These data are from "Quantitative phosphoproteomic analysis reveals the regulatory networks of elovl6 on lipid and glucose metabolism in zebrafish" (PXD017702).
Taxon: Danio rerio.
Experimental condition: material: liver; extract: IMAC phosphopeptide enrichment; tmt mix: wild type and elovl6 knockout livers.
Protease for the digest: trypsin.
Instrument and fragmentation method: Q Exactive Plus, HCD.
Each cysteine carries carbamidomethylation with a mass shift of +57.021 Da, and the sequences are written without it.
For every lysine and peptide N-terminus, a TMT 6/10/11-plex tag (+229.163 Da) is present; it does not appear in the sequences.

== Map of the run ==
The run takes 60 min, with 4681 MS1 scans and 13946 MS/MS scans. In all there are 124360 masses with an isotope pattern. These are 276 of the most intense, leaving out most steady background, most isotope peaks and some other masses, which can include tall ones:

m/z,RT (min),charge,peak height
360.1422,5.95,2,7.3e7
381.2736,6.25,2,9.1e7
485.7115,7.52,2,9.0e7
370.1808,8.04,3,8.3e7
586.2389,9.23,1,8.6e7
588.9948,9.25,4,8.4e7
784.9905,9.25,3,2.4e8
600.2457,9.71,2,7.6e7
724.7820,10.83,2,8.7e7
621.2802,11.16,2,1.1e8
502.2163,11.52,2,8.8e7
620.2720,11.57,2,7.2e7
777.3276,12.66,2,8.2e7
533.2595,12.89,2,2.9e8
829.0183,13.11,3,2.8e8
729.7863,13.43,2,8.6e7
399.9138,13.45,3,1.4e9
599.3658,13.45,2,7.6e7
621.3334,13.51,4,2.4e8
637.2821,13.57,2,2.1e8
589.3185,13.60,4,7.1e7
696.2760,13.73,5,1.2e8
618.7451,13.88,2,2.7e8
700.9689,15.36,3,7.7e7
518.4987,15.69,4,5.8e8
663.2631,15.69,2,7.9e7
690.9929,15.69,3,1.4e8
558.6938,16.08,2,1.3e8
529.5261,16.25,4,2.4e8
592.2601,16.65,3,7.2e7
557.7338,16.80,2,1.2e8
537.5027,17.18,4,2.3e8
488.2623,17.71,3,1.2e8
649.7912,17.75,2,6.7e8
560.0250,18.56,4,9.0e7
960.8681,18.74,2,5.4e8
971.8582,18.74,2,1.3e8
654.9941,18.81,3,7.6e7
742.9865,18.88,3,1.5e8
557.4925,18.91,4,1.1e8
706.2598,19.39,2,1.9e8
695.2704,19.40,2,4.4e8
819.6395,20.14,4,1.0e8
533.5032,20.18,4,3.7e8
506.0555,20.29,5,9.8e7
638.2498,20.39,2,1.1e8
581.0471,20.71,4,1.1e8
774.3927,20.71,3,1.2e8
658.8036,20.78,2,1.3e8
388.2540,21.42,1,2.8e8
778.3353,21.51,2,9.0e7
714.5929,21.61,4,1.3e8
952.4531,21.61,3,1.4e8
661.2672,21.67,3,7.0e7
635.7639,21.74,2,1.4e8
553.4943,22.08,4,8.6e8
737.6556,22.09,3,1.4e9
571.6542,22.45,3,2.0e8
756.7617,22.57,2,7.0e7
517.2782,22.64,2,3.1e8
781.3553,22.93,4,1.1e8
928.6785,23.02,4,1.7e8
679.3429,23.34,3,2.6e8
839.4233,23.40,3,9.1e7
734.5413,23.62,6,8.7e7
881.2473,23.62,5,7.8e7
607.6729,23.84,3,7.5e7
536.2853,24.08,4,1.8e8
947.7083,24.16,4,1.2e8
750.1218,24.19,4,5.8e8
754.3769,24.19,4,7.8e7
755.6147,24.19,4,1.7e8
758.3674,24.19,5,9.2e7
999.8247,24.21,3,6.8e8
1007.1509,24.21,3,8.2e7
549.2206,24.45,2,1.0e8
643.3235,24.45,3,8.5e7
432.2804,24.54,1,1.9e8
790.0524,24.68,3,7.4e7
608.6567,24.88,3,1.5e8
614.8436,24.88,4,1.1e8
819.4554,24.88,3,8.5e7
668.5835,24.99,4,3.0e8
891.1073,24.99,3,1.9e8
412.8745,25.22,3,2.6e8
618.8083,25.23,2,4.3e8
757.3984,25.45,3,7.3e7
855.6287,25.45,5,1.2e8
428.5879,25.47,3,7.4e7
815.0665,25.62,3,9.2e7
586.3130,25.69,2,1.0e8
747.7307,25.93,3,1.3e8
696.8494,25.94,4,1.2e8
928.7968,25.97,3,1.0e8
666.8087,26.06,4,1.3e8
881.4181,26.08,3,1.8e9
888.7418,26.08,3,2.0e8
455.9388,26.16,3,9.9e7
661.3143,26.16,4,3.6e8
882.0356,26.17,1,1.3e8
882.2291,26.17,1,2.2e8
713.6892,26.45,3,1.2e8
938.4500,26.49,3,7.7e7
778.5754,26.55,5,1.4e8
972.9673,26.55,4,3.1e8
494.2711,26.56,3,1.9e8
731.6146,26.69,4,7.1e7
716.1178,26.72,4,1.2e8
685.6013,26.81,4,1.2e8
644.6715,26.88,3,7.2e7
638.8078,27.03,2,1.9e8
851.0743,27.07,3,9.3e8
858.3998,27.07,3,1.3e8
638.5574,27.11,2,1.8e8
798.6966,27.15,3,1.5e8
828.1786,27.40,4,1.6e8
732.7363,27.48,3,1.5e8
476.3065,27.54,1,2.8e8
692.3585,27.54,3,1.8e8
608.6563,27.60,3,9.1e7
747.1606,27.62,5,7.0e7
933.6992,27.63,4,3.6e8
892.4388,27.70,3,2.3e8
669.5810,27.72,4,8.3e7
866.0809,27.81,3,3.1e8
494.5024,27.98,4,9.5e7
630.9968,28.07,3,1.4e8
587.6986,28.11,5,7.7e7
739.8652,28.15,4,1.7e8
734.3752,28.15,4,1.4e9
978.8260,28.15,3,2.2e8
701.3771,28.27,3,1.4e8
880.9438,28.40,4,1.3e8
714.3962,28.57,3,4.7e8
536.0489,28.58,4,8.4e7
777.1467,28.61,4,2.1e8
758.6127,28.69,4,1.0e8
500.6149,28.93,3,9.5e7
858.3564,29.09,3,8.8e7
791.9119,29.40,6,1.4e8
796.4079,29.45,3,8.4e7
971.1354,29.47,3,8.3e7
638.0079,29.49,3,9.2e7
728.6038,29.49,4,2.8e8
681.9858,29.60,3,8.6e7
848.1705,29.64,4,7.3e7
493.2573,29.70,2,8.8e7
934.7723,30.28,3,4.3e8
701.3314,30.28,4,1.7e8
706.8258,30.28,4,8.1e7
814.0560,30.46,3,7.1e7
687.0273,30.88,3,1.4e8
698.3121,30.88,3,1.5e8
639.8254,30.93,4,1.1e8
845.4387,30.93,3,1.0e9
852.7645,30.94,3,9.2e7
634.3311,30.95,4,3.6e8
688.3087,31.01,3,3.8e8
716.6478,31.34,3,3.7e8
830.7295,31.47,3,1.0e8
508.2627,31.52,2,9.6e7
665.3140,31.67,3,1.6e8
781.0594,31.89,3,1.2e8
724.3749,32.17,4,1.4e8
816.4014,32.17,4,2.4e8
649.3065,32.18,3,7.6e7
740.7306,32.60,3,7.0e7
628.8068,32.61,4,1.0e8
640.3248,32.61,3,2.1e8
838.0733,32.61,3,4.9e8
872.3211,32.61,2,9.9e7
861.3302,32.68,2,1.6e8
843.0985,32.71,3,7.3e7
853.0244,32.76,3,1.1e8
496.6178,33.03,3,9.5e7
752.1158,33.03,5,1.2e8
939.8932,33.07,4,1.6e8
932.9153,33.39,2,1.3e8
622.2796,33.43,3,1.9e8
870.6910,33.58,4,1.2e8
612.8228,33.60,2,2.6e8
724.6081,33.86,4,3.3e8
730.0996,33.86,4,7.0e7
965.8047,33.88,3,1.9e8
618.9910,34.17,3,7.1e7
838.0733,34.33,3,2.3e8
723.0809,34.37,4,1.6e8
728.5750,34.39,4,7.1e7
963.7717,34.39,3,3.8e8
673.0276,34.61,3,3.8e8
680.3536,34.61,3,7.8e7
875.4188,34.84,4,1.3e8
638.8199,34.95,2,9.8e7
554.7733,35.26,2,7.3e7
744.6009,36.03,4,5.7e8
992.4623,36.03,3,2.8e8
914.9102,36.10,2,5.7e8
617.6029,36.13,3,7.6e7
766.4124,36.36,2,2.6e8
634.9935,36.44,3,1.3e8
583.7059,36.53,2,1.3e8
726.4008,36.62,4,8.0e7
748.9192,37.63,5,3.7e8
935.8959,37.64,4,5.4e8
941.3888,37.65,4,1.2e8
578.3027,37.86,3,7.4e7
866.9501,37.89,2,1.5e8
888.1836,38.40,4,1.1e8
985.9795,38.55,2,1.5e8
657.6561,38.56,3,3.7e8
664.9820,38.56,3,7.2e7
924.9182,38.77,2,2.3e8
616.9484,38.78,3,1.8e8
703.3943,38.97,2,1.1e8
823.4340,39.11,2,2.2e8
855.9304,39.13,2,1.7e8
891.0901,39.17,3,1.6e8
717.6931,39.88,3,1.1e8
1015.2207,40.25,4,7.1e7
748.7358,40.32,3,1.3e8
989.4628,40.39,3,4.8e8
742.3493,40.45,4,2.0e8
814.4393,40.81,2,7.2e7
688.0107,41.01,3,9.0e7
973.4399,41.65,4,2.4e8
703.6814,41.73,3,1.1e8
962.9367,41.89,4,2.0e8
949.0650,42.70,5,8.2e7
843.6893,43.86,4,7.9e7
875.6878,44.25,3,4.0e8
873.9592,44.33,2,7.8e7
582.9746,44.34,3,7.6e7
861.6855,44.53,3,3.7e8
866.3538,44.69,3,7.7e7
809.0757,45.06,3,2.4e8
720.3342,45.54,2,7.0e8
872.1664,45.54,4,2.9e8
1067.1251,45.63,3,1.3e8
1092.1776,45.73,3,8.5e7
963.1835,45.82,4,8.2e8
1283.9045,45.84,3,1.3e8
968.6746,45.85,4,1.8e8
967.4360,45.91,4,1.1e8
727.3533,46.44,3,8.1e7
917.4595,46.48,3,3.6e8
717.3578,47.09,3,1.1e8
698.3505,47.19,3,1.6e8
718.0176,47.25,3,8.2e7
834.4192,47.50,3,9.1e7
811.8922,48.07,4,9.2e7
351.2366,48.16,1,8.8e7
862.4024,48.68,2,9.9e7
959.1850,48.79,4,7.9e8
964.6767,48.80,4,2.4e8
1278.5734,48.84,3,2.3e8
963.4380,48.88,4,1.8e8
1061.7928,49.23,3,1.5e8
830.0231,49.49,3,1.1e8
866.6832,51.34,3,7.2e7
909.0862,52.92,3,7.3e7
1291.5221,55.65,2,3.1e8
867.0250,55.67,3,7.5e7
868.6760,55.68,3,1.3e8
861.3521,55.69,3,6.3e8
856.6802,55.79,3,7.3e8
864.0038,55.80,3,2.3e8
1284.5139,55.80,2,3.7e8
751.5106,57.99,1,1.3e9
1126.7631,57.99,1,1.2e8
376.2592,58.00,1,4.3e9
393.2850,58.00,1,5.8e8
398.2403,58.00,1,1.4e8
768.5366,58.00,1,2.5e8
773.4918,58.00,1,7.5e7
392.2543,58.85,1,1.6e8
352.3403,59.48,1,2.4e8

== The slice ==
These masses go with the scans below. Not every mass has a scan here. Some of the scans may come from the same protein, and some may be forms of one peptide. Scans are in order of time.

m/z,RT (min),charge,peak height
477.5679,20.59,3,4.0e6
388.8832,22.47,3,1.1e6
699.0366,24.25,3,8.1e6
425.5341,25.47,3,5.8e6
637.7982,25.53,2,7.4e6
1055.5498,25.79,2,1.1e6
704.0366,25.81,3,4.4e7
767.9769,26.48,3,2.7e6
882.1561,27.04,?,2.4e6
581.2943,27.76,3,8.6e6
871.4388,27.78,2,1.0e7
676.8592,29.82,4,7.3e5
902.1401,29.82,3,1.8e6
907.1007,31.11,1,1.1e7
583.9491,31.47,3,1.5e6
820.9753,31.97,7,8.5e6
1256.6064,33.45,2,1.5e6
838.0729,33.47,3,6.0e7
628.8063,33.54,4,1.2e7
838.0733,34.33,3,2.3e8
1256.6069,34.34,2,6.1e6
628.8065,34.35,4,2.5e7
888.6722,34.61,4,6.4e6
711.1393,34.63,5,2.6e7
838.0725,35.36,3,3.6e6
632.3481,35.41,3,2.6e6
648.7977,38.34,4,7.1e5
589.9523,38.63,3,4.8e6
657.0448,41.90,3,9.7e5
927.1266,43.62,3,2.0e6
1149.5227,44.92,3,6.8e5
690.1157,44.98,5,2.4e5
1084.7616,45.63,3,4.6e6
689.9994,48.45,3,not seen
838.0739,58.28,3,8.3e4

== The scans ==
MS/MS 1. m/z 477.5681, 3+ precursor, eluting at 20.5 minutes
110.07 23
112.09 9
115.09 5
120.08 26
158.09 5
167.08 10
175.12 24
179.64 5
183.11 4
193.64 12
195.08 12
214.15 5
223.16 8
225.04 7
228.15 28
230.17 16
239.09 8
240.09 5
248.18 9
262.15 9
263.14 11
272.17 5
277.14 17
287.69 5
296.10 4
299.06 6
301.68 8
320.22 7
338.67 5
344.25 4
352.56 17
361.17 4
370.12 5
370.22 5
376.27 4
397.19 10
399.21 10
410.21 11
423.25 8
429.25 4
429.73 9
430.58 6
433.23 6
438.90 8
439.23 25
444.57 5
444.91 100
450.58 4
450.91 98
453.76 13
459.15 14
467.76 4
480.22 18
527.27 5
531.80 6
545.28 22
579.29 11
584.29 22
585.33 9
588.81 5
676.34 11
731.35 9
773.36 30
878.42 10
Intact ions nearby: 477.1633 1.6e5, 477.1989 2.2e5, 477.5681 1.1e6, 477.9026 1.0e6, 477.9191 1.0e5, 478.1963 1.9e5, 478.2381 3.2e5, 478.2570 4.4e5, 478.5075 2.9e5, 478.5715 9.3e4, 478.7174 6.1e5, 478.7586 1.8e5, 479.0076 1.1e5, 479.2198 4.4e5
Possible identities:
#1 RS[Phospho]FFGQHSR (prob. 99%)
Assigned peaks: 110.07 (immonium H), 112.09 (immonium R-NH3), 120.08 (immonium F), 158.09 (y1-NH3), 175.12 (y1), 193.64 (b1^2+), 228.15 (b2-H3PO4^2+), 230.17 (tag ion), 262.15 (y2), 277.14 (b2^2+), 301.68 (b3-H3PO4^2+), 399.21 (y3), 444.91 (parent-H3PO4^3+), 467.76 (b6-H3PO4^2+), 480.22 (int FFGQ), 527.27 (y4), 584.29 (y5), 731.35 (y6), 878.42 (y7)

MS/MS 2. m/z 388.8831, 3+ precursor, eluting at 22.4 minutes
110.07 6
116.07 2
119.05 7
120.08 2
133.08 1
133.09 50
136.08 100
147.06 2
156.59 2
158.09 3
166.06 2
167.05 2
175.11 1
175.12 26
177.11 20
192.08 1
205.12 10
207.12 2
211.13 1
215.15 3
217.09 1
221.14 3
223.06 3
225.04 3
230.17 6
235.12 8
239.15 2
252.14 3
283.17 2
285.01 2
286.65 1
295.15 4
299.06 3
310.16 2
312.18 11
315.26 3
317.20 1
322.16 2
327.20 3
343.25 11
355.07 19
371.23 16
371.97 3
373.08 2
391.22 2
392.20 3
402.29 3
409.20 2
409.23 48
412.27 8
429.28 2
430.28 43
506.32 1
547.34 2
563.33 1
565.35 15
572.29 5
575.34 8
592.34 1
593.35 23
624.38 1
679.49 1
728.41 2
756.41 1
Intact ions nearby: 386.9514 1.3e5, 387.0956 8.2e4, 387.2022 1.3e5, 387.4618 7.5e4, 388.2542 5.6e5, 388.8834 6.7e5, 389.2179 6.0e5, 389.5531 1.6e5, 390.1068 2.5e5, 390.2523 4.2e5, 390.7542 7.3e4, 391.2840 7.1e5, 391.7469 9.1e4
Possible identities:
#1 LSYYPHR (prob. 99%)
Assigned peaks: 110.07 (immonium H), 136.08 (immonium Y), 156.59 (y2^2+), 158.09 (y1-NH3), 175.12 (y1), 205.12 (y3^2+), 207.12 (int PH-CO), 230.17 (tag ion), 235.12 (int PH), 286.65 (y4^2+), 295.15 (y2-NH3), 312.18 (y2), 315.26 (a1), 343.25 (b1), 391.22 (y3-H2O), 392.20 (y3-NH3), 402.29 (a2), 409.23 (y3), 412.27 (b2-H2O), 430.28 (b2), 565.35 (a3), 572.29 (y4), 575.34 (b3-H2O), 593.35 (b3), 728.41 (a4), 756.41 (b4)

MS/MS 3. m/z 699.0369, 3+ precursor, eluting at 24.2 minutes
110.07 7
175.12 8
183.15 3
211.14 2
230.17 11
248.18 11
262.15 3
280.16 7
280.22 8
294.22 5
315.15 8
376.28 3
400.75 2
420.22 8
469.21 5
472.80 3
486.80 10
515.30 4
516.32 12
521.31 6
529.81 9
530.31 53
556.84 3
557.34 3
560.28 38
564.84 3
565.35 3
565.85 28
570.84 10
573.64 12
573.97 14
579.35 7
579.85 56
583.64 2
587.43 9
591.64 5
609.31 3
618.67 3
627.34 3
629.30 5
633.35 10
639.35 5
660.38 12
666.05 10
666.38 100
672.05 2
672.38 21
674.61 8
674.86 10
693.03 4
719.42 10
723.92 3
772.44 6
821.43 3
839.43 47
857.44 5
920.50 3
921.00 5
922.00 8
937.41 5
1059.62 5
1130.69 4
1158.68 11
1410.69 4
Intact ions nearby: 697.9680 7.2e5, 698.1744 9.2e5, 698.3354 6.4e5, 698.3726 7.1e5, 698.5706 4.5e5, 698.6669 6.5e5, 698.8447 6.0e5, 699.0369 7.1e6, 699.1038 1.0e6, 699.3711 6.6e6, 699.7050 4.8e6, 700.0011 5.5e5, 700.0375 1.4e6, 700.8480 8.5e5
Possible identities:
#1 KPSSNSVPLS[Phospho]PSNSR (prob. 99%)
Assigned peaks: 175.12 (y1), 183.15 (int PL-CO), 211.14 (int PL), 230.17 (tag ion), 262.15 (y2), 294.22 (b1^2+), 315.15 (y6-H3PO4^2+), 420.22 (y8-H3PO4^2+), 469.21 (y8^2+), 486.80 (b5^2+), 521.31 (b6-H2O^2+), 530.31 (b6^2+), 560.28 (y5), 570.84 (b7-H2O^2+), 579.85 (b7^2+), 587.43 (b1), 629.30 (y6-H3PO4), 666.38 (parent-H3PO4^3+), 693.03 (parent-H2O^3+), 719.42 (b10-H3PO4^2+), 839.43 (y8-H3PO4), 937.41 (y8), 1059.62 (b6), 1130.69 (a7), 1158.68 (b7), 1410.69 (y14-H3PO4)

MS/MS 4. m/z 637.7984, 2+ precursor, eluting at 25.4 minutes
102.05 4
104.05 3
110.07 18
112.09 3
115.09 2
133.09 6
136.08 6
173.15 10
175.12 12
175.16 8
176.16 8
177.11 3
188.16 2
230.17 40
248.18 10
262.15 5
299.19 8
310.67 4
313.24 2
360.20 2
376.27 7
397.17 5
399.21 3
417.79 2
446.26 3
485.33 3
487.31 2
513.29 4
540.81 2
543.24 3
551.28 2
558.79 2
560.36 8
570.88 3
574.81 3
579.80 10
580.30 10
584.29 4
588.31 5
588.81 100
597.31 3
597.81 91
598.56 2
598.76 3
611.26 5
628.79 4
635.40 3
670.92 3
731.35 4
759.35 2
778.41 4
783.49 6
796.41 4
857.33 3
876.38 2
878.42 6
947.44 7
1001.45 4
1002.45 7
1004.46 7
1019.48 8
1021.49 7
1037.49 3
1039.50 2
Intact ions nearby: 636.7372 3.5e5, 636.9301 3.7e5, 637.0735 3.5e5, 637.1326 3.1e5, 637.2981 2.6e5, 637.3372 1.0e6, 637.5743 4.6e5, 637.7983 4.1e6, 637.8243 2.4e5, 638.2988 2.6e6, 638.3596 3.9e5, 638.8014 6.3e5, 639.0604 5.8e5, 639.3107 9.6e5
Against scan 1, this peptide measures about 156.10 Da lighter. Recurring here: that scan's y1, y2, y3, y5, y6 and y7.
Possible identities:
#1 S[Phospho]FFGQHSR (prob. 99%)
Assigned peaks: 110.07 (immonium H), 112.09 (immonium R-NH3), 175.12 (y1), 230.17 (tag ion), 262.15 (y2), 397.17 (b1), 399.21 (y3), 446.26 (b2-H3PO4), 584.29 (y5), 588.81 (parent-H3PO4^2+), 628.79 (parent-H2O^2+), 731.35 (y6), 778.41 (b5-H3PO4), 876.38 (b5), 878.42 (y7)

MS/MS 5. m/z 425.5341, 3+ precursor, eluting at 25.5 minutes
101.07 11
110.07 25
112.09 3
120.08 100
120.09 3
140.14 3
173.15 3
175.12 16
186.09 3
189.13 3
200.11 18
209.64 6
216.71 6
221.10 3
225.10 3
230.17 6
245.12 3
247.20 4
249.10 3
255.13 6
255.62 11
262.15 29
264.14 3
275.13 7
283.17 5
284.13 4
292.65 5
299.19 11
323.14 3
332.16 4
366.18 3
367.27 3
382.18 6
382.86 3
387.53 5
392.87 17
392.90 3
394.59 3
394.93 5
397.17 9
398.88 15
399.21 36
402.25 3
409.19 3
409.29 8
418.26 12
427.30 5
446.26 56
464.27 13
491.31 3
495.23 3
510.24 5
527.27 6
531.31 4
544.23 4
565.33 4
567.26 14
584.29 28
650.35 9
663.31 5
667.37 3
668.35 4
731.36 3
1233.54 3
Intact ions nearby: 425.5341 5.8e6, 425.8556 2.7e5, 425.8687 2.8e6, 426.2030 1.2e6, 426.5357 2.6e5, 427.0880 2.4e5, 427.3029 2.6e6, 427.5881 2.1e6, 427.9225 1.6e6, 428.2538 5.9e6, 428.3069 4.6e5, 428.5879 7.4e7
The same neutral mass as scan 4, in a different charge state and at about the same time. Recurring here: scan 4's b1, y1, y2, y3, y5 and y6.
Possible identities:
#1 S[Phospho]FFGQHSR (prob. 99%)
Assigned peaks: 101.07 (immonium Q), 110.07 (immonium H), 112.09 (immonium R-NH3), 120.08 (immonium F), 175.12 (y1), 186.09 (int GQ), 200.11 (y3^2+), 225.10 (int HS), 230.17 (tag ion), 245.12 (y2-NH3), 255.13 (y4-H2O^2+), 255.62 (y4-NH3^2+), 262.15 (y2), 264.14 (y4^2+), 284.13 (y5-NH3^2+), 292.65 (y5^2+), 323.14 (int GQH), 366.18 (y6^2+), 382.18 (y3-NH3), 392.87 (parent-H3PO4^3+), 397.17 (b1), 399.21 (y3), 446.26 (b2-H3PO4), 510.24 (y4-NH3), 527.27 (y4), 544.23 (b2), 567.26 (y5-NH3), 584.29 (y5), 650.35 (b4-H3PO4), 663.31 (a3), 731.36 (y6)

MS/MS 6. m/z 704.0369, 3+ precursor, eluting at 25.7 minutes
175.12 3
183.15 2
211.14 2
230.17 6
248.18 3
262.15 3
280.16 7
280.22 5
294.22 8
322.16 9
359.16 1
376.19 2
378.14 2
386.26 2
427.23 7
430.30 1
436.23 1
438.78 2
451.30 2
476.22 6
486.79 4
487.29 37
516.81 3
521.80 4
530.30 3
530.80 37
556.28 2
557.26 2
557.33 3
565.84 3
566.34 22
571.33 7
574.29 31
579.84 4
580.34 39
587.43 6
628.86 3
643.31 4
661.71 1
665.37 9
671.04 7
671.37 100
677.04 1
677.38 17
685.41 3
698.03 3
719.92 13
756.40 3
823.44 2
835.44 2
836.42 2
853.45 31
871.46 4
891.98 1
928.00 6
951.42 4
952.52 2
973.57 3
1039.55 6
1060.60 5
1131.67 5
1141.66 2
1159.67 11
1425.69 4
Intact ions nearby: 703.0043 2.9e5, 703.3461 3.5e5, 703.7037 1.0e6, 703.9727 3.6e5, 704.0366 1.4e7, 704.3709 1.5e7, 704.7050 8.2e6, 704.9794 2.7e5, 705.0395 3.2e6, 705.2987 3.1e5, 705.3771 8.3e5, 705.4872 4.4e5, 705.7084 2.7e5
Possible identities:
#1 KPSSDSVPLS[Phospho]PTNSR (prob. 99%)
Assigned peaks: 175.12 (y1), 183.15 (int PL-CO), 211.14 (int PL), 230.17 (tag ion), 262.15 (y2), 294.22 (b1^2+), 322.16 (y6-H3PO4^2+), 359.16 (y3-NH3), 376.19 (y3), 378.14 (int PLS[Phospho]), 386.26 (b3^2+), 427.23 (y8-H3PO4^2+), 476.22 (y8^2+), 487.29 (b5^2+), 521.80 (b6-H2O^2+), 530.80 (b6^2+), 556.28 (y5-H2O), 557.26 (y5-NH3), 571.33 (b7-H2O^2+), 574.29 (y5), 580.34 (b7^2+), 587.43 (b1), 628.86 (b8^2+), 643.31 (y6-H3PO4), 671.37 (parent-H3PO4^3+), 685.41 (b9^2+), 698.03 (parent-H2O^3+), 719.92 (b10-H3PO4^2+), 756.40 (y7-H3PO4), 853.45 (y8-H3PO4), 951.42 (y8), 952.52 (y9-H3PO4), 973.57 (b5), 1039.55 (y10-H3PO4), 1060.60 (b6), 1131.67 (a7), 1141.66 (b7-H2O), 1159.67 (b7), 1425.69 (y14-H3PO4)

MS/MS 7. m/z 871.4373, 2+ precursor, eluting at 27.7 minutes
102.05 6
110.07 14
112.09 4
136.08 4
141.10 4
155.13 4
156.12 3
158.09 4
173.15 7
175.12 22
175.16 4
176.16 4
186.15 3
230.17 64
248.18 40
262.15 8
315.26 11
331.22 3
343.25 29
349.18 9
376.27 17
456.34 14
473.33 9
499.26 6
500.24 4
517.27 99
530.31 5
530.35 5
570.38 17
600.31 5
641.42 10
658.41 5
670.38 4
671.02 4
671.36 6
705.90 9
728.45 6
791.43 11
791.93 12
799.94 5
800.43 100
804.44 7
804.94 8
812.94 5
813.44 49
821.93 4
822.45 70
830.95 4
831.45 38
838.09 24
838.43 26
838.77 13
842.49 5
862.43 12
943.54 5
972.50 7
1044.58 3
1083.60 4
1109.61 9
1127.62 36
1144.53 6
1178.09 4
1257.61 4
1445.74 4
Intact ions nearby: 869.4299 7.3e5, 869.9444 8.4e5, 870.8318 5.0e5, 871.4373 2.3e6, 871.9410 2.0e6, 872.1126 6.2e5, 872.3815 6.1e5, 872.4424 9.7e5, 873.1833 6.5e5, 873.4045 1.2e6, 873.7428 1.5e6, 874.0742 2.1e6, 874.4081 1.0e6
Possible identities:
#1 LLNASGGTTT[Phospho]PASSR (prob. 99%)
Assigned peaks: 112.09 (immonium R-NH3), 158.09 (y1-NH3), 175.12 (y1), 230.17 (tag ion), 262.15 (y2), 315.26 (a1), 343.25 (b1), 349.18 (y3), 456.34 (b2), 499.26 (y5-H2O), 500.24 (y5-NH3), 517.27 (y5), 570.38 (b3), 600.31 (y6-H3PO4), 641.42 (b4), 728.45 (b5), 822.45 (parent-H3PO4^2+), 842.49 (b7), 862.43 (parent-H2O^2+), 943.54 (b8), 1044.58 (b9), 1127.62 (b10-H3PO4)

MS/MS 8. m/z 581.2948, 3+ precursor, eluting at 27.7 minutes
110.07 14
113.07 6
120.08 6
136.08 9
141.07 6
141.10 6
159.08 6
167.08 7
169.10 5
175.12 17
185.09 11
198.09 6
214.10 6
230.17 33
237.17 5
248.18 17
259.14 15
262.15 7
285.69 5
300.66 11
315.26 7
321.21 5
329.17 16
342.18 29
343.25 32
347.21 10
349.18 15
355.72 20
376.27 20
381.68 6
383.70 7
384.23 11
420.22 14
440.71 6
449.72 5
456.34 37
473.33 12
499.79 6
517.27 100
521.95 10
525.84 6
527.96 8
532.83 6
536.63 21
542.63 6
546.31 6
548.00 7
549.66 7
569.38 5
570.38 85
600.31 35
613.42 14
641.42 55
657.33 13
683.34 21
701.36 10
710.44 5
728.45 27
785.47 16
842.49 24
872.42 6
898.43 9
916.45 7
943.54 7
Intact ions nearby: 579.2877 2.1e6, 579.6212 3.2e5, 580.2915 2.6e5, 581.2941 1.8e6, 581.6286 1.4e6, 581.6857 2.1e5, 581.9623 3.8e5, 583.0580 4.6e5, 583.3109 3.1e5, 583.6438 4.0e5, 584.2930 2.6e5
Same neutral mass as scan 7, in a different charge state and at about the same time. Recurring here: that scan's b4, b5, b7, b8, y1, y2, y3 and y5.
Possible identities:
#1 LLNASGGTTT[Phospho]PASSR (prob. 98%)
Assigned peaks: 141.07 (int AS-H2O), 141.10 (int PA-CO), 159.08 (int AS), 169.10 (int PA), 175.12 (y1), 230.17 (tag ion), 259.14 (y5^2+), 262.15 (y2), 300.66 (y6-H3PO4^2+), 315.26 (a1), 343.25 (b1), 349.18 (y3), 420.22 (y4), 456.34 (b2), 517.27 (y5), 570.38 (b3), 600.31 (y6-H3PO4), 613.42 (a4), 641.42 (b4), 701.36 (y7-H3PO4), 710.44 (b5-H2O), 728.45 (b5), 785.47 (b6), 842.49 (b7), 916.45 (y10-H3PO4), 943.54 (b8)

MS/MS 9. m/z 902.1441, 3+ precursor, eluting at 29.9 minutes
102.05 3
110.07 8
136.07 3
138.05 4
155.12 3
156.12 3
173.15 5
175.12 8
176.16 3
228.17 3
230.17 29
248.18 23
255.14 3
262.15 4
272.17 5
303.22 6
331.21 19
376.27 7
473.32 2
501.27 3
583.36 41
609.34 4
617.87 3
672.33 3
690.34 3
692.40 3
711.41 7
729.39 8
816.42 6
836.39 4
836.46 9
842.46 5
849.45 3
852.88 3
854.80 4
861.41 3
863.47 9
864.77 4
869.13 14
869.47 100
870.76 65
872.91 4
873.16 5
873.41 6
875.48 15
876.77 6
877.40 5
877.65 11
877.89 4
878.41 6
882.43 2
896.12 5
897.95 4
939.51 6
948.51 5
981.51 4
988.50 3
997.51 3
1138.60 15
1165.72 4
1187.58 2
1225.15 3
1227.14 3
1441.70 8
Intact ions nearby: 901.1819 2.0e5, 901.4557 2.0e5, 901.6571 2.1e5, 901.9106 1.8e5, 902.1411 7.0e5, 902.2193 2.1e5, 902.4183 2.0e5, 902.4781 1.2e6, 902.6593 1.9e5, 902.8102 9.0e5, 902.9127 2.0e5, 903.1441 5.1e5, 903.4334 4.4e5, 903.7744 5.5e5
Possible identities:
#1 TPSVDSGNNATVS[Phospho]PKPIASAPR (prob. 90%)
Assigned peaks: 175.12 (y1), 230.17 (tag ion), 255.14 (y2-NH3), 272.17 (y2), 303.22 (a1), 331.21 (b1), 501.27 (y5), 583.36 (y9^2+), 617.87 (y10-H3PO4^2+), 711.41 (y7), 729.39 (b5), 816.42 (b6), 869.47 (parent-H3PO4^3+), 896.12 (parent-H2O^3+), 939.51 (y17-H3PO4^2+), 948.51 (b15-H3PO4^2+), 988.50 (y17^2+), 1138.60 (y21-H3PO4^2+), 1165.72 (y9), 1187.58 (y21^2+), 1441.70 (b13-H3PO4)

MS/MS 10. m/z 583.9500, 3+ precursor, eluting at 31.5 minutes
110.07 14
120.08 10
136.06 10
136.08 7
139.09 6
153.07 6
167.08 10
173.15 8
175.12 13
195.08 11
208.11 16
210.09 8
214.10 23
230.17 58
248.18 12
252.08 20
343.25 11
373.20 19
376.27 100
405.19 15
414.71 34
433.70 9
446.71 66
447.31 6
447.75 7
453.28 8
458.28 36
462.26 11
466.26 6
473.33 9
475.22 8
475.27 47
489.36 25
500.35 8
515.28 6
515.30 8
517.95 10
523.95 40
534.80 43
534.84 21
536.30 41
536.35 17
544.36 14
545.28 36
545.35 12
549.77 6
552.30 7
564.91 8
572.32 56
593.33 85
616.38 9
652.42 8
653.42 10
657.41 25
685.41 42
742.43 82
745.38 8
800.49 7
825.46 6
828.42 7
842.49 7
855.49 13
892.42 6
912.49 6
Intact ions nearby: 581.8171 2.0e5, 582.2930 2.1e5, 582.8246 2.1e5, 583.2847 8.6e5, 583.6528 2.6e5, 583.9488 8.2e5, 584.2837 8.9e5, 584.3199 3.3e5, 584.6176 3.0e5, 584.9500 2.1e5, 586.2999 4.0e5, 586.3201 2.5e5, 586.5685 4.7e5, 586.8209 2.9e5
Possible identities: no peptide assigned

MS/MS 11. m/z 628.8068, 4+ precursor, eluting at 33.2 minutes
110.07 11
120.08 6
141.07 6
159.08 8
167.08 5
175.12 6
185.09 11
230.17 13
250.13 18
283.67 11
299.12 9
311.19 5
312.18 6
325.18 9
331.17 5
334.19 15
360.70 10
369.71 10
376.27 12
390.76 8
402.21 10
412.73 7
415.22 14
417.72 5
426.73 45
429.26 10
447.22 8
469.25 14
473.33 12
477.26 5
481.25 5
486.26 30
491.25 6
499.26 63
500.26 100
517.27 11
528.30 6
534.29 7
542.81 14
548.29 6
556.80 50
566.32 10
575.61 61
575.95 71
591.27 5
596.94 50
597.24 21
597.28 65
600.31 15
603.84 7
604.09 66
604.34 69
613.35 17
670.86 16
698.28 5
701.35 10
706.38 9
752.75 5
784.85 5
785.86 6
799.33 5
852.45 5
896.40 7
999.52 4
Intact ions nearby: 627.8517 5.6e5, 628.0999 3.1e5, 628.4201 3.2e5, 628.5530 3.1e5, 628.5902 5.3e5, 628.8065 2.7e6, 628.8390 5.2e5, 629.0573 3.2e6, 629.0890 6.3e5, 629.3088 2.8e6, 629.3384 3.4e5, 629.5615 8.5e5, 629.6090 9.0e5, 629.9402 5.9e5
Possible identities:
#1 GAAHTANFLLN[Deamidated]ASGGTTTPAS[Phospho]SR (prob. 85%)
Assigned peaks: 110.07 (immonium H), 120.08 (immonium F), 141.07 (int AS-H2O), 159.08 (int AS), 175.12 (y1), 230.17 (tag ion), 250.13 (y5-H3PO4^2+), 283.67 (b4^2+), 299.12 (y5^2+), 325.18 (b5-H2O^2+), 331.17 (y3-H3PO4), 334.19 (b5^2+), 360.70 (b6-H2O^2+), 369.71 (b6^2+), 402.21 (y4-H3PO4), 417.72 (b7-H2O^2+), 426.73 (b7^2+), 429.26 (b3), 491.25 (b8-H2O^2+), 499.26 (y5-H3PO4), 500.26 (b8^2+), 548.29 (b9-NH3^2+), 556.80 (b9^2+), 566.32 (b4), 597.24 (y5), 600.31 (y6-H3PO4), 604.34 (b10-H2O^2+), 613.35 (b10^2+), 670.86 (b11^2+), 698.28 (y6), 701.35 (y7-H3PO4), 706.38 (b12^2+), 799.33 (y7), 852.45 (b7), 999.52 (b8)

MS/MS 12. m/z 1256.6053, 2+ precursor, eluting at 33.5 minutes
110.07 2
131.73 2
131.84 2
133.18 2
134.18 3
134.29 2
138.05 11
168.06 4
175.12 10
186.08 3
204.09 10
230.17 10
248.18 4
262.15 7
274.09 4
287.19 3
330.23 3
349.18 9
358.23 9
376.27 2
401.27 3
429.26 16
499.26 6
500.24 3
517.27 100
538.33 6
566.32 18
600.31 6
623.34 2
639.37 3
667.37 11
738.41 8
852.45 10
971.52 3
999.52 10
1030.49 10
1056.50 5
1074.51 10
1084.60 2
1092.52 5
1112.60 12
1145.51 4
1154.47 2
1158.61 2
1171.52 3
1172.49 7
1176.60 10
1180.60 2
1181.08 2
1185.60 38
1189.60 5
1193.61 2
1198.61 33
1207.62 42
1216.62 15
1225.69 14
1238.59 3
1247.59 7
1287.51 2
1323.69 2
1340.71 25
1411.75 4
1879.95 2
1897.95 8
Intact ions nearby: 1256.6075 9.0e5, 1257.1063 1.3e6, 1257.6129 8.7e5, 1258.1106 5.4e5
Same neutral mass as scan 11, at another charge and at about the same time. A modification may sit on another residue here, which would move the fragments between the two sites. Shared peaks include that scan's b3, b4, b7, b8 and y1.
Possible identities:
#1 GAAHTANFLLN[Deamidated]ASGGT[Phospho]TTPASSR (prob. 90%)
Assigned peaks: 110.07 (immonium H), 175.12 (y1), 230.17 (tag ion), 262.15 (y2), 287.19 (b1), 330.23 (a2), 349.18 (y3), 358.23 (b2), 401.27 (a3), 429.26 (b3), 499.26 (y5-H2O), 500.24 (y5-NH3), 517.27 (y5), 538.33 (a4), 566.32 (b4), 600.31 (y6-H2O), 639.37 (a5), 667.37 (b5), 738.41 (b6), 852.45 (b7), 971.52 (a8), 999.52 (b8), 1074.51 (y12-H3PO4), 1084.60 (a9), 1112.60 (b9), 1154.47 (y12-H2O), 1172.49 (y12), 1207.62 (parent-H3PO4^2+), 1225.69 (b10), 1247.59 (parent-H2O^2+), 1287.51 (y13), 1323.69 (b11-NH3), 1340.71 (b11), 1411.75 (b12), 1897.95 (b18-H3PO4)

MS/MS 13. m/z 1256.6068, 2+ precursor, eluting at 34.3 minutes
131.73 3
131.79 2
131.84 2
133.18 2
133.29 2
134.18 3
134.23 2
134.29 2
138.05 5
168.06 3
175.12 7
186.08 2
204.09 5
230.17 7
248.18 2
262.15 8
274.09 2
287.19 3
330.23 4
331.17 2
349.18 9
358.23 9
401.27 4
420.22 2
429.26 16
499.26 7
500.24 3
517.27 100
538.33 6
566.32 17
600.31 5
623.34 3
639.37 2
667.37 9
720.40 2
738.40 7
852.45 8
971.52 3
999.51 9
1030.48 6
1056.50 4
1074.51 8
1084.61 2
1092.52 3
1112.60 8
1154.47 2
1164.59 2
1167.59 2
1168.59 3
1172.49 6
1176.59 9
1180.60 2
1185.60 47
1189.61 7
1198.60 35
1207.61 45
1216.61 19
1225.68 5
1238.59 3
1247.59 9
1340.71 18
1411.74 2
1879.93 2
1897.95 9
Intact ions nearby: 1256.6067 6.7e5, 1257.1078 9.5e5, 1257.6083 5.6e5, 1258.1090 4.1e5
The same neutral mass as scan 11, at another charge. A modification may sit on another residue here, which would move the fragments between the two sites. The peaks in common include that scan's b3, b4, b7, b8 and y1.
Possible identities:
#1 GAAHTANFLLN[Deamidated]ASGGT[Phospho]TTPASSR (prob. 90%)
Assigned peaks: 175.12 (y1), 230.17 (tag ion), 262.15 (y2), 287.19 (b1), 330.23 (a2), 331.17 (y3-H2O), 349.18 (y3), 358.23 (b2), 401.27 (a3), 420.22 (y4), 429.26 (b3), 499.26 (y5-H2O), 500.24 (y5-NH3), 517.27 (y5), 538.33 (a4), 566.32 (b4), 600.31 (y6-H2O), 639.37 (a5), 667.37 (b5), 720.40 (b6-H2O), 738.40 (b6), 852.45 (b7), 971.52 (a8), 999.51 (b8), 1074.51 (y12-H3PO4), 1084.61 (a9), 1112.60 (b9), 1154.47 (y12-H2O), 1172.49 (y12), 1207.61 (parent-H3PO4^2+), 1225.68 (b10), 1247.59 (parent-H2O^2+), 1340.71 (b11), 1411.74 (b12), 1897.95 (b18-H3PO4)

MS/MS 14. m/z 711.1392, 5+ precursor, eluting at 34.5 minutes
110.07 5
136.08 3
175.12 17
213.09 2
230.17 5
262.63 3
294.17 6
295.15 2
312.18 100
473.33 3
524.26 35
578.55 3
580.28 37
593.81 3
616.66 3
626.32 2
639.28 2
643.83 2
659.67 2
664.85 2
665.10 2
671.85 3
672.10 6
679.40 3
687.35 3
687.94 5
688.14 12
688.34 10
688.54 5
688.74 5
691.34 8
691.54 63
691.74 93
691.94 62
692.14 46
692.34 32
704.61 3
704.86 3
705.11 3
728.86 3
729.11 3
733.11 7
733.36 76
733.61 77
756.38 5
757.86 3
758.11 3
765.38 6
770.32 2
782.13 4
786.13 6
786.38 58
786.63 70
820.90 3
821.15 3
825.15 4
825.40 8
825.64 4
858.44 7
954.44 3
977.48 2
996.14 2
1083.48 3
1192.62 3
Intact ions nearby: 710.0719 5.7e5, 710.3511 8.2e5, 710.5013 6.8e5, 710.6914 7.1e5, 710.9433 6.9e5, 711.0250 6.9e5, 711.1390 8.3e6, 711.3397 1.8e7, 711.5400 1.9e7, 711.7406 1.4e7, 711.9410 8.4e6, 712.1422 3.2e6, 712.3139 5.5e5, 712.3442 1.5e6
Possible identities:
#1 TFYDS[Phospho]EEERRVDQSKPYIMDPDHR (prob. 85%)
Assigned peaks: 110.07 (immonium H), 136.08 (immonium Y), 175.12 (y1), 230.17 (tag ion), 262.63 (y4^2+), 294.17 (y2-H2O), 295.15 (y2-NH3), 312.18 (y2), 524.26 (y4), 639.28 (y5), 691.54 (parent-H3PO4^5+), 691.74 (parent-H3PO4^5+ iso1), 691.94 (parent-H3PO4^5+ iso2), 692.14 (parent-H3PO4^5+ iso3), 756.38 (b4), 770.32 (y6), 825.40 (b5-H3PO4), 858.44 (y12^2+), 954.44 (b6-H3PO4), 1083.48 (b7-H3PO4)

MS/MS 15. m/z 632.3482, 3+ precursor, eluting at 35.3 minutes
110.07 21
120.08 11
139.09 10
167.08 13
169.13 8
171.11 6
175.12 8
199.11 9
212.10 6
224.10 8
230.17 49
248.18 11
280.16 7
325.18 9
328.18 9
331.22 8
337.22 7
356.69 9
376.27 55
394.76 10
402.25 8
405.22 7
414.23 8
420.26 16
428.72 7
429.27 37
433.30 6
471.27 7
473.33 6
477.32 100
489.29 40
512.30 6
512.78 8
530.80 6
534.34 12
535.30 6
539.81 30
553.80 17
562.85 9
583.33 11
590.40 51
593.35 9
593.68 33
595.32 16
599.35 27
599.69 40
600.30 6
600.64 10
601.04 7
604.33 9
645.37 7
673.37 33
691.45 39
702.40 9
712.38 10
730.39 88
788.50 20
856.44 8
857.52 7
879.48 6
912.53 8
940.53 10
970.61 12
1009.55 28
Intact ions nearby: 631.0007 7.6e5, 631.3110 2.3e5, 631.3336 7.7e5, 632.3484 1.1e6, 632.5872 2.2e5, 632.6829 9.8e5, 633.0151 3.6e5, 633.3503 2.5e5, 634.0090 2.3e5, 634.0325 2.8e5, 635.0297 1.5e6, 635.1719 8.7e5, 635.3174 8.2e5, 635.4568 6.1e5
Possible identities:
#1 TASPSGPLS[Phospho]PTITK (prob. 99%)
Assigned peaks: 171.11 (int PT-CO), 199.11 (int PT), 230.17 (tag ion), 331.22 (b1), 337.22 (y4-H2O^2+), 376.27 (y1), 394.76 (y5^2+), 402.25 (b2), 429.27 (y6-H3PO4^2+), 471.27 (b3-H2O), 477.32 (y2), 489.29 (b3), 534.34 (y8-H3PO4^2+), 562.85 (y9-H3PO4^2+), 583.33 (y8^2+), 590.40 (y3), 599.69 (parent-H3PO4^3+), 645.37 (a5), 673.37 (b5), 691.45 (y4), 702.40 (a6), 712.38 (b6-H2O), 730.39 (b6), 788.50 (y5), 857.52 (y6-H3PO4), 912.53 (a8), 940.53 (b8), 970.61 (y7-H3PO4), 1009.55 (b9-H3PO4)

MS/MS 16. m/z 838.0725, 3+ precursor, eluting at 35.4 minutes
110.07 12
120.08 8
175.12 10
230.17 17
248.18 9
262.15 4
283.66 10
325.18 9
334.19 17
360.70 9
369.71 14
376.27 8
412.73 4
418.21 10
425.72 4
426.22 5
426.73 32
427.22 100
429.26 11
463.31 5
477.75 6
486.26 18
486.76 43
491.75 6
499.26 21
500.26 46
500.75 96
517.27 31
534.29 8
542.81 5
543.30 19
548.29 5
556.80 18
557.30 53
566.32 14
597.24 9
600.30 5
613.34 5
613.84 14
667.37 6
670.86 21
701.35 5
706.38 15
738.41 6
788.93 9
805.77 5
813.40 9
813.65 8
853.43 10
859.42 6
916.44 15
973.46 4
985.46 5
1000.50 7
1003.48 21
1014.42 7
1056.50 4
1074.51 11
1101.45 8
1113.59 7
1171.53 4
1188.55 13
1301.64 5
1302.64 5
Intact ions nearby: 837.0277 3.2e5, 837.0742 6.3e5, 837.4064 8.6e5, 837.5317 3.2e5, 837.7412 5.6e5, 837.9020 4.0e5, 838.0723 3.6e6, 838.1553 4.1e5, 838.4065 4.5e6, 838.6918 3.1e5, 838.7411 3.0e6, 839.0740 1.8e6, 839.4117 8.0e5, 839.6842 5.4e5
The same neutral mass as scan 12, at another charge, but 2 min later. A modification may sit on another residue here, which would move the fragments between the two sites. The peaks in common include that scan's b3, b4, b5, b6, y1, y2 and y5.
Possible identities:
#1 GAAHTAN[Deamidated]FLLNASGGTTT[Phospho]PASSR (prob. 90%)
Assigned peaks: 110.07 (immonium H), 120.08 (immonium F), 175.12 (y1), 230.17 (tag ion), 262.15 (y2), 283.66 (b4^2+), 325.18 (b5-H2O^2+), 334.19 (b5^2+), 360.70 (b6-H2O^2+), 369.71 (b6^2+), 418.21 (b7-H2O^2+), 427.22 (b7^2+), 429.26 (b3), 491.75 (b8-H2O^2+), 499.26 (y5-H2O), 500.75 (b8^2+), 517.27 (y5), 548.29 (b9-H2O^2+), 557.30 (b9^2+), 566.32 (b4), 600.30 (y6-H3PO4), 613.84 (b10^2+), 667.37 (b5), 670.86 (b11^2+), 701.35 (y7-H3PO4), 706.38 (b12^2+), 738.41 (b6), 853.43 (b7), 859.42 (y9-H3PO4), 916.44 (y10-H3PO4), 1000.50 (b8), 1003.48 (y11-H3PO4), 1014.42 (y10), 1074.51 (y12-H3PO4), 1101.45 (y11), 1113.59 (b9), 1188.55 (y13-H3PO4), 1301.64 (y14-H3PO4), 1302.64 (y14-H3PO4 iso1)

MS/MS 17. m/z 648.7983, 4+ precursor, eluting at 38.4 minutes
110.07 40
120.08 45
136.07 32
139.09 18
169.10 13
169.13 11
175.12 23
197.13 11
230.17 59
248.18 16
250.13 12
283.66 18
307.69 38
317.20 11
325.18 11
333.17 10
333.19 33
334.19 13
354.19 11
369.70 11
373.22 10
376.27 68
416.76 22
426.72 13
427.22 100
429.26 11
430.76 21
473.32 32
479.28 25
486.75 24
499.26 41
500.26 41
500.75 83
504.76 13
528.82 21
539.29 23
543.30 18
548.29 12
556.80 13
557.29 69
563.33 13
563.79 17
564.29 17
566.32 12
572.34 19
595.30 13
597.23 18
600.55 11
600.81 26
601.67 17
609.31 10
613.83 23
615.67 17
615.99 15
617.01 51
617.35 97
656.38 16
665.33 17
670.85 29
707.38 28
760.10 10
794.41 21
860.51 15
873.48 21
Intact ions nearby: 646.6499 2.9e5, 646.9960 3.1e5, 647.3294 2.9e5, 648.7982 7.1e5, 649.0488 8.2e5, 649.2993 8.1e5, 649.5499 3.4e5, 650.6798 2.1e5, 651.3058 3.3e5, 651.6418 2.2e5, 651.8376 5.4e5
Against scan 13, this peptide measures about 79.97 Da heavier. The peaks in common include that scan's b3, b4 and y1. Shifted by that mass: that scan's y5 to 597.23.
Possible identities:
#1 GAAHTAN[Deamidated]FLLNAS[Phospho]GGTTTPAS[Phospho]SR (prob. 60%)
Assigned peaks: 110.07 (immonium H), 120.08 (immonium F), 175.12 (y1), 230.17 (tag ion), 250.13 (y5-H3PO4^2+), 283.66 (b4^2+), 325.18 (b5-H2O^2+), 334.19 (b5^2+), 369.70 (b6^2+), 427.22 (b7^2+), 429.26 (b3), 499.26 (y5-H3PO4), 500.75 (b8^2+), 548.29 (b9-H2O^2+), 557.29 (b9^2+), 566.32 (b4), 597.23 (y5), 613.83 (b10^2+), 670.85 (b11^2+)

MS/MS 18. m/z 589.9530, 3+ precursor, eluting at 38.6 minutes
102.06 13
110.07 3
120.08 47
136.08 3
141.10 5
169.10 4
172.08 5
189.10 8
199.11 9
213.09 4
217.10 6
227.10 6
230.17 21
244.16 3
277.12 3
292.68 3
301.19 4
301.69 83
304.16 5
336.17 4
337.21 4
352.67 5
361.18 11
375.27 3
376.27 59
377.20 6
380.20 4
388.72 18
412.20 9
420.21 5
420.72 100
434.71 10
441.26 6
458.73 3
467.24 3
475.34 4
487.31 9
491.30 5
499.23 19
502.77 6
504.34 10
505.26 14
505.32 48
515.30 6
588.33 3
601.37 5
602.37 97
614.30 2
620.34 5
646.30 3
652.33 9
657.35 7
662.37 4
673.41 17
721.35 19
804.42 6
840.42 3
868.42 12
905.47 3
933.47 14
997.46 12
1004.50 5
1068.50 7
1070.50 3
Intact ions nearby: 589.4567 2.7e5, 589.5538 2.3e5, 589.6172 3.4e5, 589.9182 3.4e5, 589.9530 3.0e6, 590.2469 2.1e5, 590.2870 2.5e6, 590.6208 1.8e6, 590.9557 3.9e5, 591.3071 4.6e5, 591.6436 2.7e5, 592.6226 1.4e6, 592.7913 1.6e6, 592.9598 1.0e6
Possible identities:
#1 M[Oxidation]QFS[Phospho]FEAPEK (prob. 99%)
Assigned peaks: 102.06 (immonium E), 120.08 (immonium F), 141.10 (int AP-CO), 169.10 (int AP), 199.11 (int PE-CO), 227.10 (int PE), 230.17 (tag ion), 244.16 (y2-H2O^2+), 277.12 (int FE), 292.68 (y3-H2O^2+), 301.69 (y3^2+), 337.21 (y4^2+), 376.27 (y1), 377.20 (b1), 441.26 (b2-CH4SO), 487.31 (y2-H2O), 505.26 (b2), 505.32 (y2), 588.33 (b3-CH4SO), 602.37 (y3), 652.33 (b3), 673.41 (y4), 721.35 (b4-H3PO4), 868.42 (b5-H3PO4), 997.46 (b6-H3PO4), 1068.50 (b7-H3PO4)

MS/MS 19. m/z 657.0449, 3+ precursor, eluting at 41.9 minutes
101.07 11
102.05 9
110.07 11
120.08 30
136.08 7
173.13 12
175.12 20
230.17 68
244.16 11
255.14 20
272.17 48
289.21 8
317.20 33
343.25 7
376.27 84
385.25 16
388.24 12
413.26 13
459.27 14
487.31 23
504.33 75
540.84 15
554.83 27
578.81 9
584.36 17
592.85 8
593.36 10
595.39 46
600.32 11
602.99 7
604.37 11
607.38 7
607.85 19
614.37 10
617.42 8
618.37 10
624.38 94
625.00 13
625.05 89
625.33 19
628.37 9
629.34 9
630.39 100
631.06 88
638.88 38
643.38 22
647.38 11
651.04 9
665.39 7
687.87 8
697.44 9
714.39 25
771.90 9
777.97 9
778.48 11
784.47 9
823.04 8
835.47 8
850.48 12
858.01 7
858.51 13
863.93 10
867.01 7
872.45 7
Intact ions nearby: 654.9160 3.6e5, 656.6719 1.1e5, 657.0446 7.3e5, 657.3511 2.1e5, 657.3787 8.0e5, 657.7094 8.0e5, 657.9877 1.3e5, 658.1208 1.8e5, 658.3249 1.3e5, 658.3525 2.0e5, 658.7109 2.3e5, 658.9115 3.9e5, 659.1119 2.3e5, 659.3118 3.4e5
Possible identities:
#1 SPGILSPGIRS[Phospho]PIIPR (prob. 98%)
Assigned peaks: 175.12 (y1), 230.17 (tag ion), 255.14 (y2-NH3), 272.17 (y2), 289.21 (a1), 317.20 (b1), 385.25 (y3), 584.36 (b4), 595.39 (y5), 604.37 (b10^2+), 624.38 (parent-H3PO4^3+), 638.88 (b11-H3PO4^2+), 651.04 (parent-H2O^3+), 687.87 (b11^2+), 697.44 (b5), 777.97 (y15-H3PO4^2+), 778.48 (y15-H3PO4^2+ iso1), 784.47 (b6)

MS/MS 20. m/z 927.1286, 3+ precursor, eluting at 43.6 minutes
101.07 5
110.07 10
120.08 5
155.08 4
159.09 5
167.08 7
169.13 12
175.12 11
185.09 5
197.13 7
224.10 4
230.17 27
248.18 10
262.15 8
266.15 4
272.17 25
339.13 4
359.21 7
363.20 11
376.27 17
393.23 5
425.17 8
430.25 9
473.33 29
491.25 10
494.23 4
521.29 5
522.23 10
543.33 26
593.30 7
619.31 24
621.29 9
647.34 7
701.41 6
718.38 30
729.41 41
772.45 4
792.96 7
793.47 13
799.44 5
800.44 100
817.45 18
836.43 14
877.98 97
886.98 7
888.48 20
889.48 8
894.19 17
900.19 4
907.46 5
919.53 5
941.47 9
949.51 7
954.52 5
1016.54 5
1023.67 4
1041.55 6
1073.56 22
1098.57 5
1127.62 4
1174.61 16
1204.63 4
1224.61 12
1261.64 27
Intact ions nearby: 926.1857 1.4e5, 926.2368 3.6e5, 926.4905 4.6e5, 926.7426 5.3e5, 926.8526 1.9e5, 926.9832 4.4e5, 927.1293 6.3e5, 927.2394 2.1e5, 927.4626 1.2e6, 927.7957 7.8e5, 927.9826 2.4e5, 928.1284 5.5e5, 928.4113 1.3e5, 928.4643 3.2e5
Possible identities:
#1 EALWAPGSGGS[Phospho]PVSTGQAVVQQTSR (prob. 98%)
Assigned peaks: 101.07 (immonium Q), 155.08 (int PG), 159.09 (immonium W), 169.13 (int PV-CO), 175.12 (y1), 197.13 (int PV), 230.17 (tag ion), 262.15 (y2), 359.21 (b1), 363.20 (y3), 430.25 (b2), 491.25 (y4), 543.33 (b3), 619.31 (y5), 701.41 (a4), 718.38 (y6), 729.41 (b4), 772.45 (a5), 799.44 (y7-H2O), 800.44 (b5), 817.45 (y7), 888.48 (y8), 941.47 (y20-H3PO4^2+), 954.52 (b7), 1016.54 (y9), 1041.55 (b8), 1073.56 (y10), 1098.57 (b9), 1174.61 (y11), 1224.61 (b11-H3PO4), 1261.64 (y12)

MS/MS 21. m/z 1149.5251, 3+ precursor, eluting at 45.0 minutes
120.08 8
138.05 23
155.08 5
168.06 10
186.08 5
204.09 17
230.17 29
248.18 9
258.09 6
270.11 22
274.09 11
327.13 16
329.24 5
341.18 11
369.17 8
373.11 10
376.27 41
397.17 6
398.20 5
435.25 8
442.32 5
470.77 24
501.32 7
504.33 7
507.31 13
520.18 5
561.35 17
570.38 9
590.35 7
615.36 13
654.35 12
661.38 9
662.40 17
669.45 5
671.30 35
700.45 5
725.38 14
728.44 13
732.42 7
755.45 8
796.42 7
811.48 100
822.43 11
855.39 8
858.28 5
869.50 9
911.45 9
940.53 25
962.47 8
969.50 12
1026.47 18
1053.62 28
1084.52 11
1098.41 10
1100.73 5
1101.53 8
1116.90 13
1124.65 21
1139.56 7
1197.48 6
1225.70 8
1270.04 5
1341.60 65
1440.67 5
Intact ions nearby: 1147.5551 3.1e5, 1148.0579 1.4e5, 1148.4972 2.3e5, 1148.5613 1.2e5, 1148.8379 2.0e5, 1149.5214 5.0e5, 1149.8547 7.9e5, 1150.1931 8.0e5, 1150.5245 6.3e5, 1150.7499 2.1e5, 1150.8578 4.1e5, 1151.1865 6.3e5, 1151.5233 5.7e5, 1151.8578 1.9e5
Possible identities:
#1 TGLNLT[Phospho]PPSNGSCAGPGDVPCDFCTGQK selected as M+1 (prob. 85%)
Assigned peaks: 120.08 (immonium F), 155.08 (int GP), 230.17 (tag ion), 258.09 (int PC), 270.11 (int PGD), 327.13 (int GPGD), 369.17 (int PGDV), 373.11 (int PCD), 376.27 (y1), 501.32 (b3), 504.33 (y2), 520.18 (int PCDF), 561.35 (y3), 615.36 (b4), 662.40 (y4), 671.30 (y9^2+), 700.45 (a5), 728.44 (b5), 811.48 (b6-H3PO4), 822.43 (y5), 855.39 (y13^2+), 969.50 (y6), 1084.52 (y7), 1341.60 (y9), 1440.67 (y10)

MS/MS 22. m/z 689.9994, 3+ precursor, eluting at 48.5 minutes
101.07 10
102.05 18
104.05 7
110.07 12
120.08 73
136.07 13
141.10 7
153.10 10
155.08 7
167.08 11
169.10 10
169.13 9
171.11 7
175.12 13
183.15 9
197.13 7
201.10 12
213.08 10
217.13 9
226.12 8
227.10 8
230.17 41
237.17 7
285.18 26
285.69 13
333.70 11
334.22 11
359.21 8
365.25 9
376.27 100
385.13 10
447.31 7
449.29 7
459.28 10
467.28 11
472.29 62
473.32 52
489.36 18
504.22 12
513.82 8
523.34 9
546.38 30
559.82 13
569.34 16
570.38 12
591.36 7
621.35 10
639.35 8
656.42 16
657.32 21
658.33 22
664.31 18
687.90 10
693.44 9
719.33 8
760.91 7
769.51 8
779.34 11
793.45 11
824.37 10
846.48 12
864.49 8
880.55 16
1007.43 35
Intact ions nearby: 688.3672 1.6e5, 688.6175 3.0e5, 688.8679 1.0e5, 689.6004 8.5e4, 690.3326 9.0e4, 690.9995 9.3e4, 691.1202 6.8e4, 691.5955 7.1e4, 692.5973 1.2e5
Possible identities:
#1 ELPPPTVPMDYS[Phospho]WAR (prob. 65%)
Assigned peaks: 102.05 (immonium E), 104.05 (immonium M), 136.07 (immonium Y), 175.12 (y1), 230.17 (tag ion), 359.21 (b1), 472.29 (b2), 504.22 (y8-H3PO4^2+), 569.34 (b3), 664.31 (y5-H3PO4), 779.34 (y6-H3PO4), 846.48 (b6-H2O), 864.49 (b6), 1007.43 (y8-H3PO4)

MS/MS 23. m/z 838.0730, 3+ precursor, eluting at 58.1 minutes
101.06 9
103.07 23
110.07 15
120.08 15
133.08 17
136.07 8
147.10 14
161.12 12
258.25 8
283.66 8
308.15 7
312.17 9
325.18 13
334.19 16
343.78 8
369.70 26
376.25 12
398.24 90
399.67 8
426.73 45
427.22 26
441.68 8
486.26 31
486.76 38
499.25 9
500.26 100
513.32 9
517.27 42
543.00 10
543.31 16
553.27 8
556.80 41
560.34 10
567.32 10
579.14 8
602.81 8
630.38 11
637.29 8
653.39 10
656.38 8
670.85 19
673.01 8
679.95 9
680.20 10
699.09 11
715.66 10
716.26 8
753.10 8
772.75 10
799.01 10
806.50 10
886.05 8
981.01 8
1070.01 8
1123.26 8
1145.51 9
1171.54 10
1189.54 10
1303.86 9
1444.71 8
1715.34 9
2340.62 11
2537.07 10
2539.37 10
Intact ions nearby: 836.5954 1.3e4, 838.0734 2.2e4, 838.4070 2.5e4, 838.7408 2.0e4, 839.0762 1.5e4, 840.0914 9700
Possible identities:
#1 GAAHTANFLLN[Deamidated]AS[Phospho]GGTTTPASSR (prob. 35%)
Assigned peaks: 110.07 (immonium H), 120.08 (immonium F), 283.66 (b4^2+), 325.18 (b5-H2O^2+), 334.19 (b5^2+), 369.70 (b6^2+), 426.73 (b7^2+), 499.25 (y5-H2O), 500.26 (b8^2+), 517.27 (y5), 556.80 (b9^2+), 670.85 (b11^2+), 1189.54 (y13-H3PO4)

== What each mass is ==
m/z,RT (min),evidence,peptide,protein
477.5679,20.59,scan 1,RS[Phospho]FFGQHSR,iqsec1a
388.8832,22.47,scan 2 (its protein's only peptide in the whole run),LSYYPHR,gnmt (rests on one peptide)
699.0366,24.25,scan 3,KPSSNSVPLS[Phospho]PSNSR,phf3
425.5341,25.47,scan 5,S[Phospho]FFGQHSR,iqsec1a
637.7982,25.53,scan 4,S[Phospho]FFGQHSR,iqsec1a
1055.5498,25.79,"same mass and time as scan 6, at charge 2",KPSSDSVPLS[Phospho]PTNSR,phf3
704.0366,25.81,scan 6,KPSSDSVPLS[Phospho]PTNSR,phf3
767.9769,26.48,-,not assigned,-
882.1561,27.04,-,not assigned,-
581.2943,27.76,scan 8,LLNASGGTTT[Phospho]PASSR,aclya
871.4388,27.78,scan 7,LLNASGGTTT[Phospho]PASSR,aclya
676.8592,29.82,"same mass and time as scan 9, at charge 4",TPSVDSGNNATVS[Phospho]PKPIASAPR,phf3
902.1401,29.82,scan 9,TPSVDSGNNATVS[Phospho]PKPIASAPR,phf3
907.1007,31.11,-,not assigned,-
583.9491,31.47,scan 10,not assigned,-
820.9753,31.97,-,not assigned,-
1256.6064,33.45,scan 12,GAAHTANFLLN[Deamidated]ASGGT[Phospho]TTPASSR,aclya
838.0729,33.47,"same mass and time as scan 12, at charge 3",GAAHTANFLLN[Deamidated]ASGGT[Phospho]TTPASSR,aclya
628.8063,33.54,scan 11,GAAHTANFLLN[Deamidated]ASGGTTTPAS[Phospho]SR,aclya
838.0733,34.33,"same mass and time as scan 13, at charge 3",GAAHTANFLLN[Deamidated]ASGGT[Phospho]TTPASSR,aclya
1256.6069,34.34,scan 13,GAAHTANFLLN[Deamidated]ASGGT[Phospho]TTPASSR,aclya
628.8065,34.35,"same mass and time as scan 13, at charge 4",GAAHTANFLLN[Deamidated]ASGGT[Phospho]TTPASSR,aclya
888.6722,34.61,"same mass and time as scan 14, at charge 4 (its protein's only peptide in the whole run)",TFYDS[Phospho]EEERRVDQSKPYIMDPDHR,ap3b1a (rests on one peptide)
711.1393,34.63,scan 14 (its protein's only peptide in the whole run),TFYDS[Phospho]EEERRVDQSKPYIMDPDHR,ap3b1a (rests on one peptide)
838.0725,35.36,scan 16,GAAHTAN[Deamidated]FLLNASGGTTT[Phospho]PASSR,aclya
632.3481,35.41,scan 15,TASPSGPLS[Phospho]PTITK,phf3
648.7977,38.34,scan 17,GAAHTAN[Deamidated]FLLNAS[Phospho]GGTTTPAS[Phospho]SR (uncertain),"aclya, if the peptide is right"
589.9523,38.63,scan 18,M[Oxidation]QFS[Phospho]FEAPEK,iqsec1a
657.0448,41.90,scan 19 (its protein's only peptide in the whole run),SPGILSPGIRS[Phospho]PIIPR,cttnbp2nlb (rests on one peptide)
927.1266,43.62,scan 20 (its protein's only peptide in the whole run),EALWAPGSGGS[Phospho]PVSTGQAVVQQTSR,rbsn (rests on one peptide)
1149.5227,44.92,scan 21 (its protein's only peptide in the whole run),TGLNLT[Phospho]PPSNGSCAGPGDVPCDFCTGQK selected as M+1,ftr82 (rests on one peptide)
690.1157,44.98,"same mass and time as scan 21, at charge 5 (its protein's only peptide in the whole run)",TGLNLT[Phospho]PPSNGSCAGPGDVPCDFCTGQK selected as M+1,ftr82 (rests on one peptide)
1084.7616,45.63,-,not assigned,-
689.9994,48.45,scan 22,ELPPPTVPMDYS[Phospho]WAR (uncertain),"aclya, if the peptide is right"
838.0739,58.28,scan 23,GAAHTANFLLN[Deamidated]AS[Phospho]GGTTTPASSR (only a guess),"aclya, if the peptide is right"

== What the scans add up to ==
- Scans 1, 4, 5 and 18: 3 peptides of IQ motif and Sec7 domain ArfGEF 1a isoform X1 (iqsec1a, A0AC58IIK5). These scans cover residues 14-22 and 178-187 of its 905 residues.
- Scans 3, 6, 9 and 15: 4 peptides of PHD finger protein 3 isoform X1 (phf3, A0AC58H2V9). These scans cover residues 467-480, 496-510, 525-539 and 1351-1372 of its 1755 residues.
- Scans 7, 8, 11, 12, 13 and 16: 2 peptides of ATP-citrate synthase isoform X1 (aclya, A0AC58ILN4). These scans cover residues 430-452 of its 1092 residues. Scans 17, 22 and 23 may belong here too.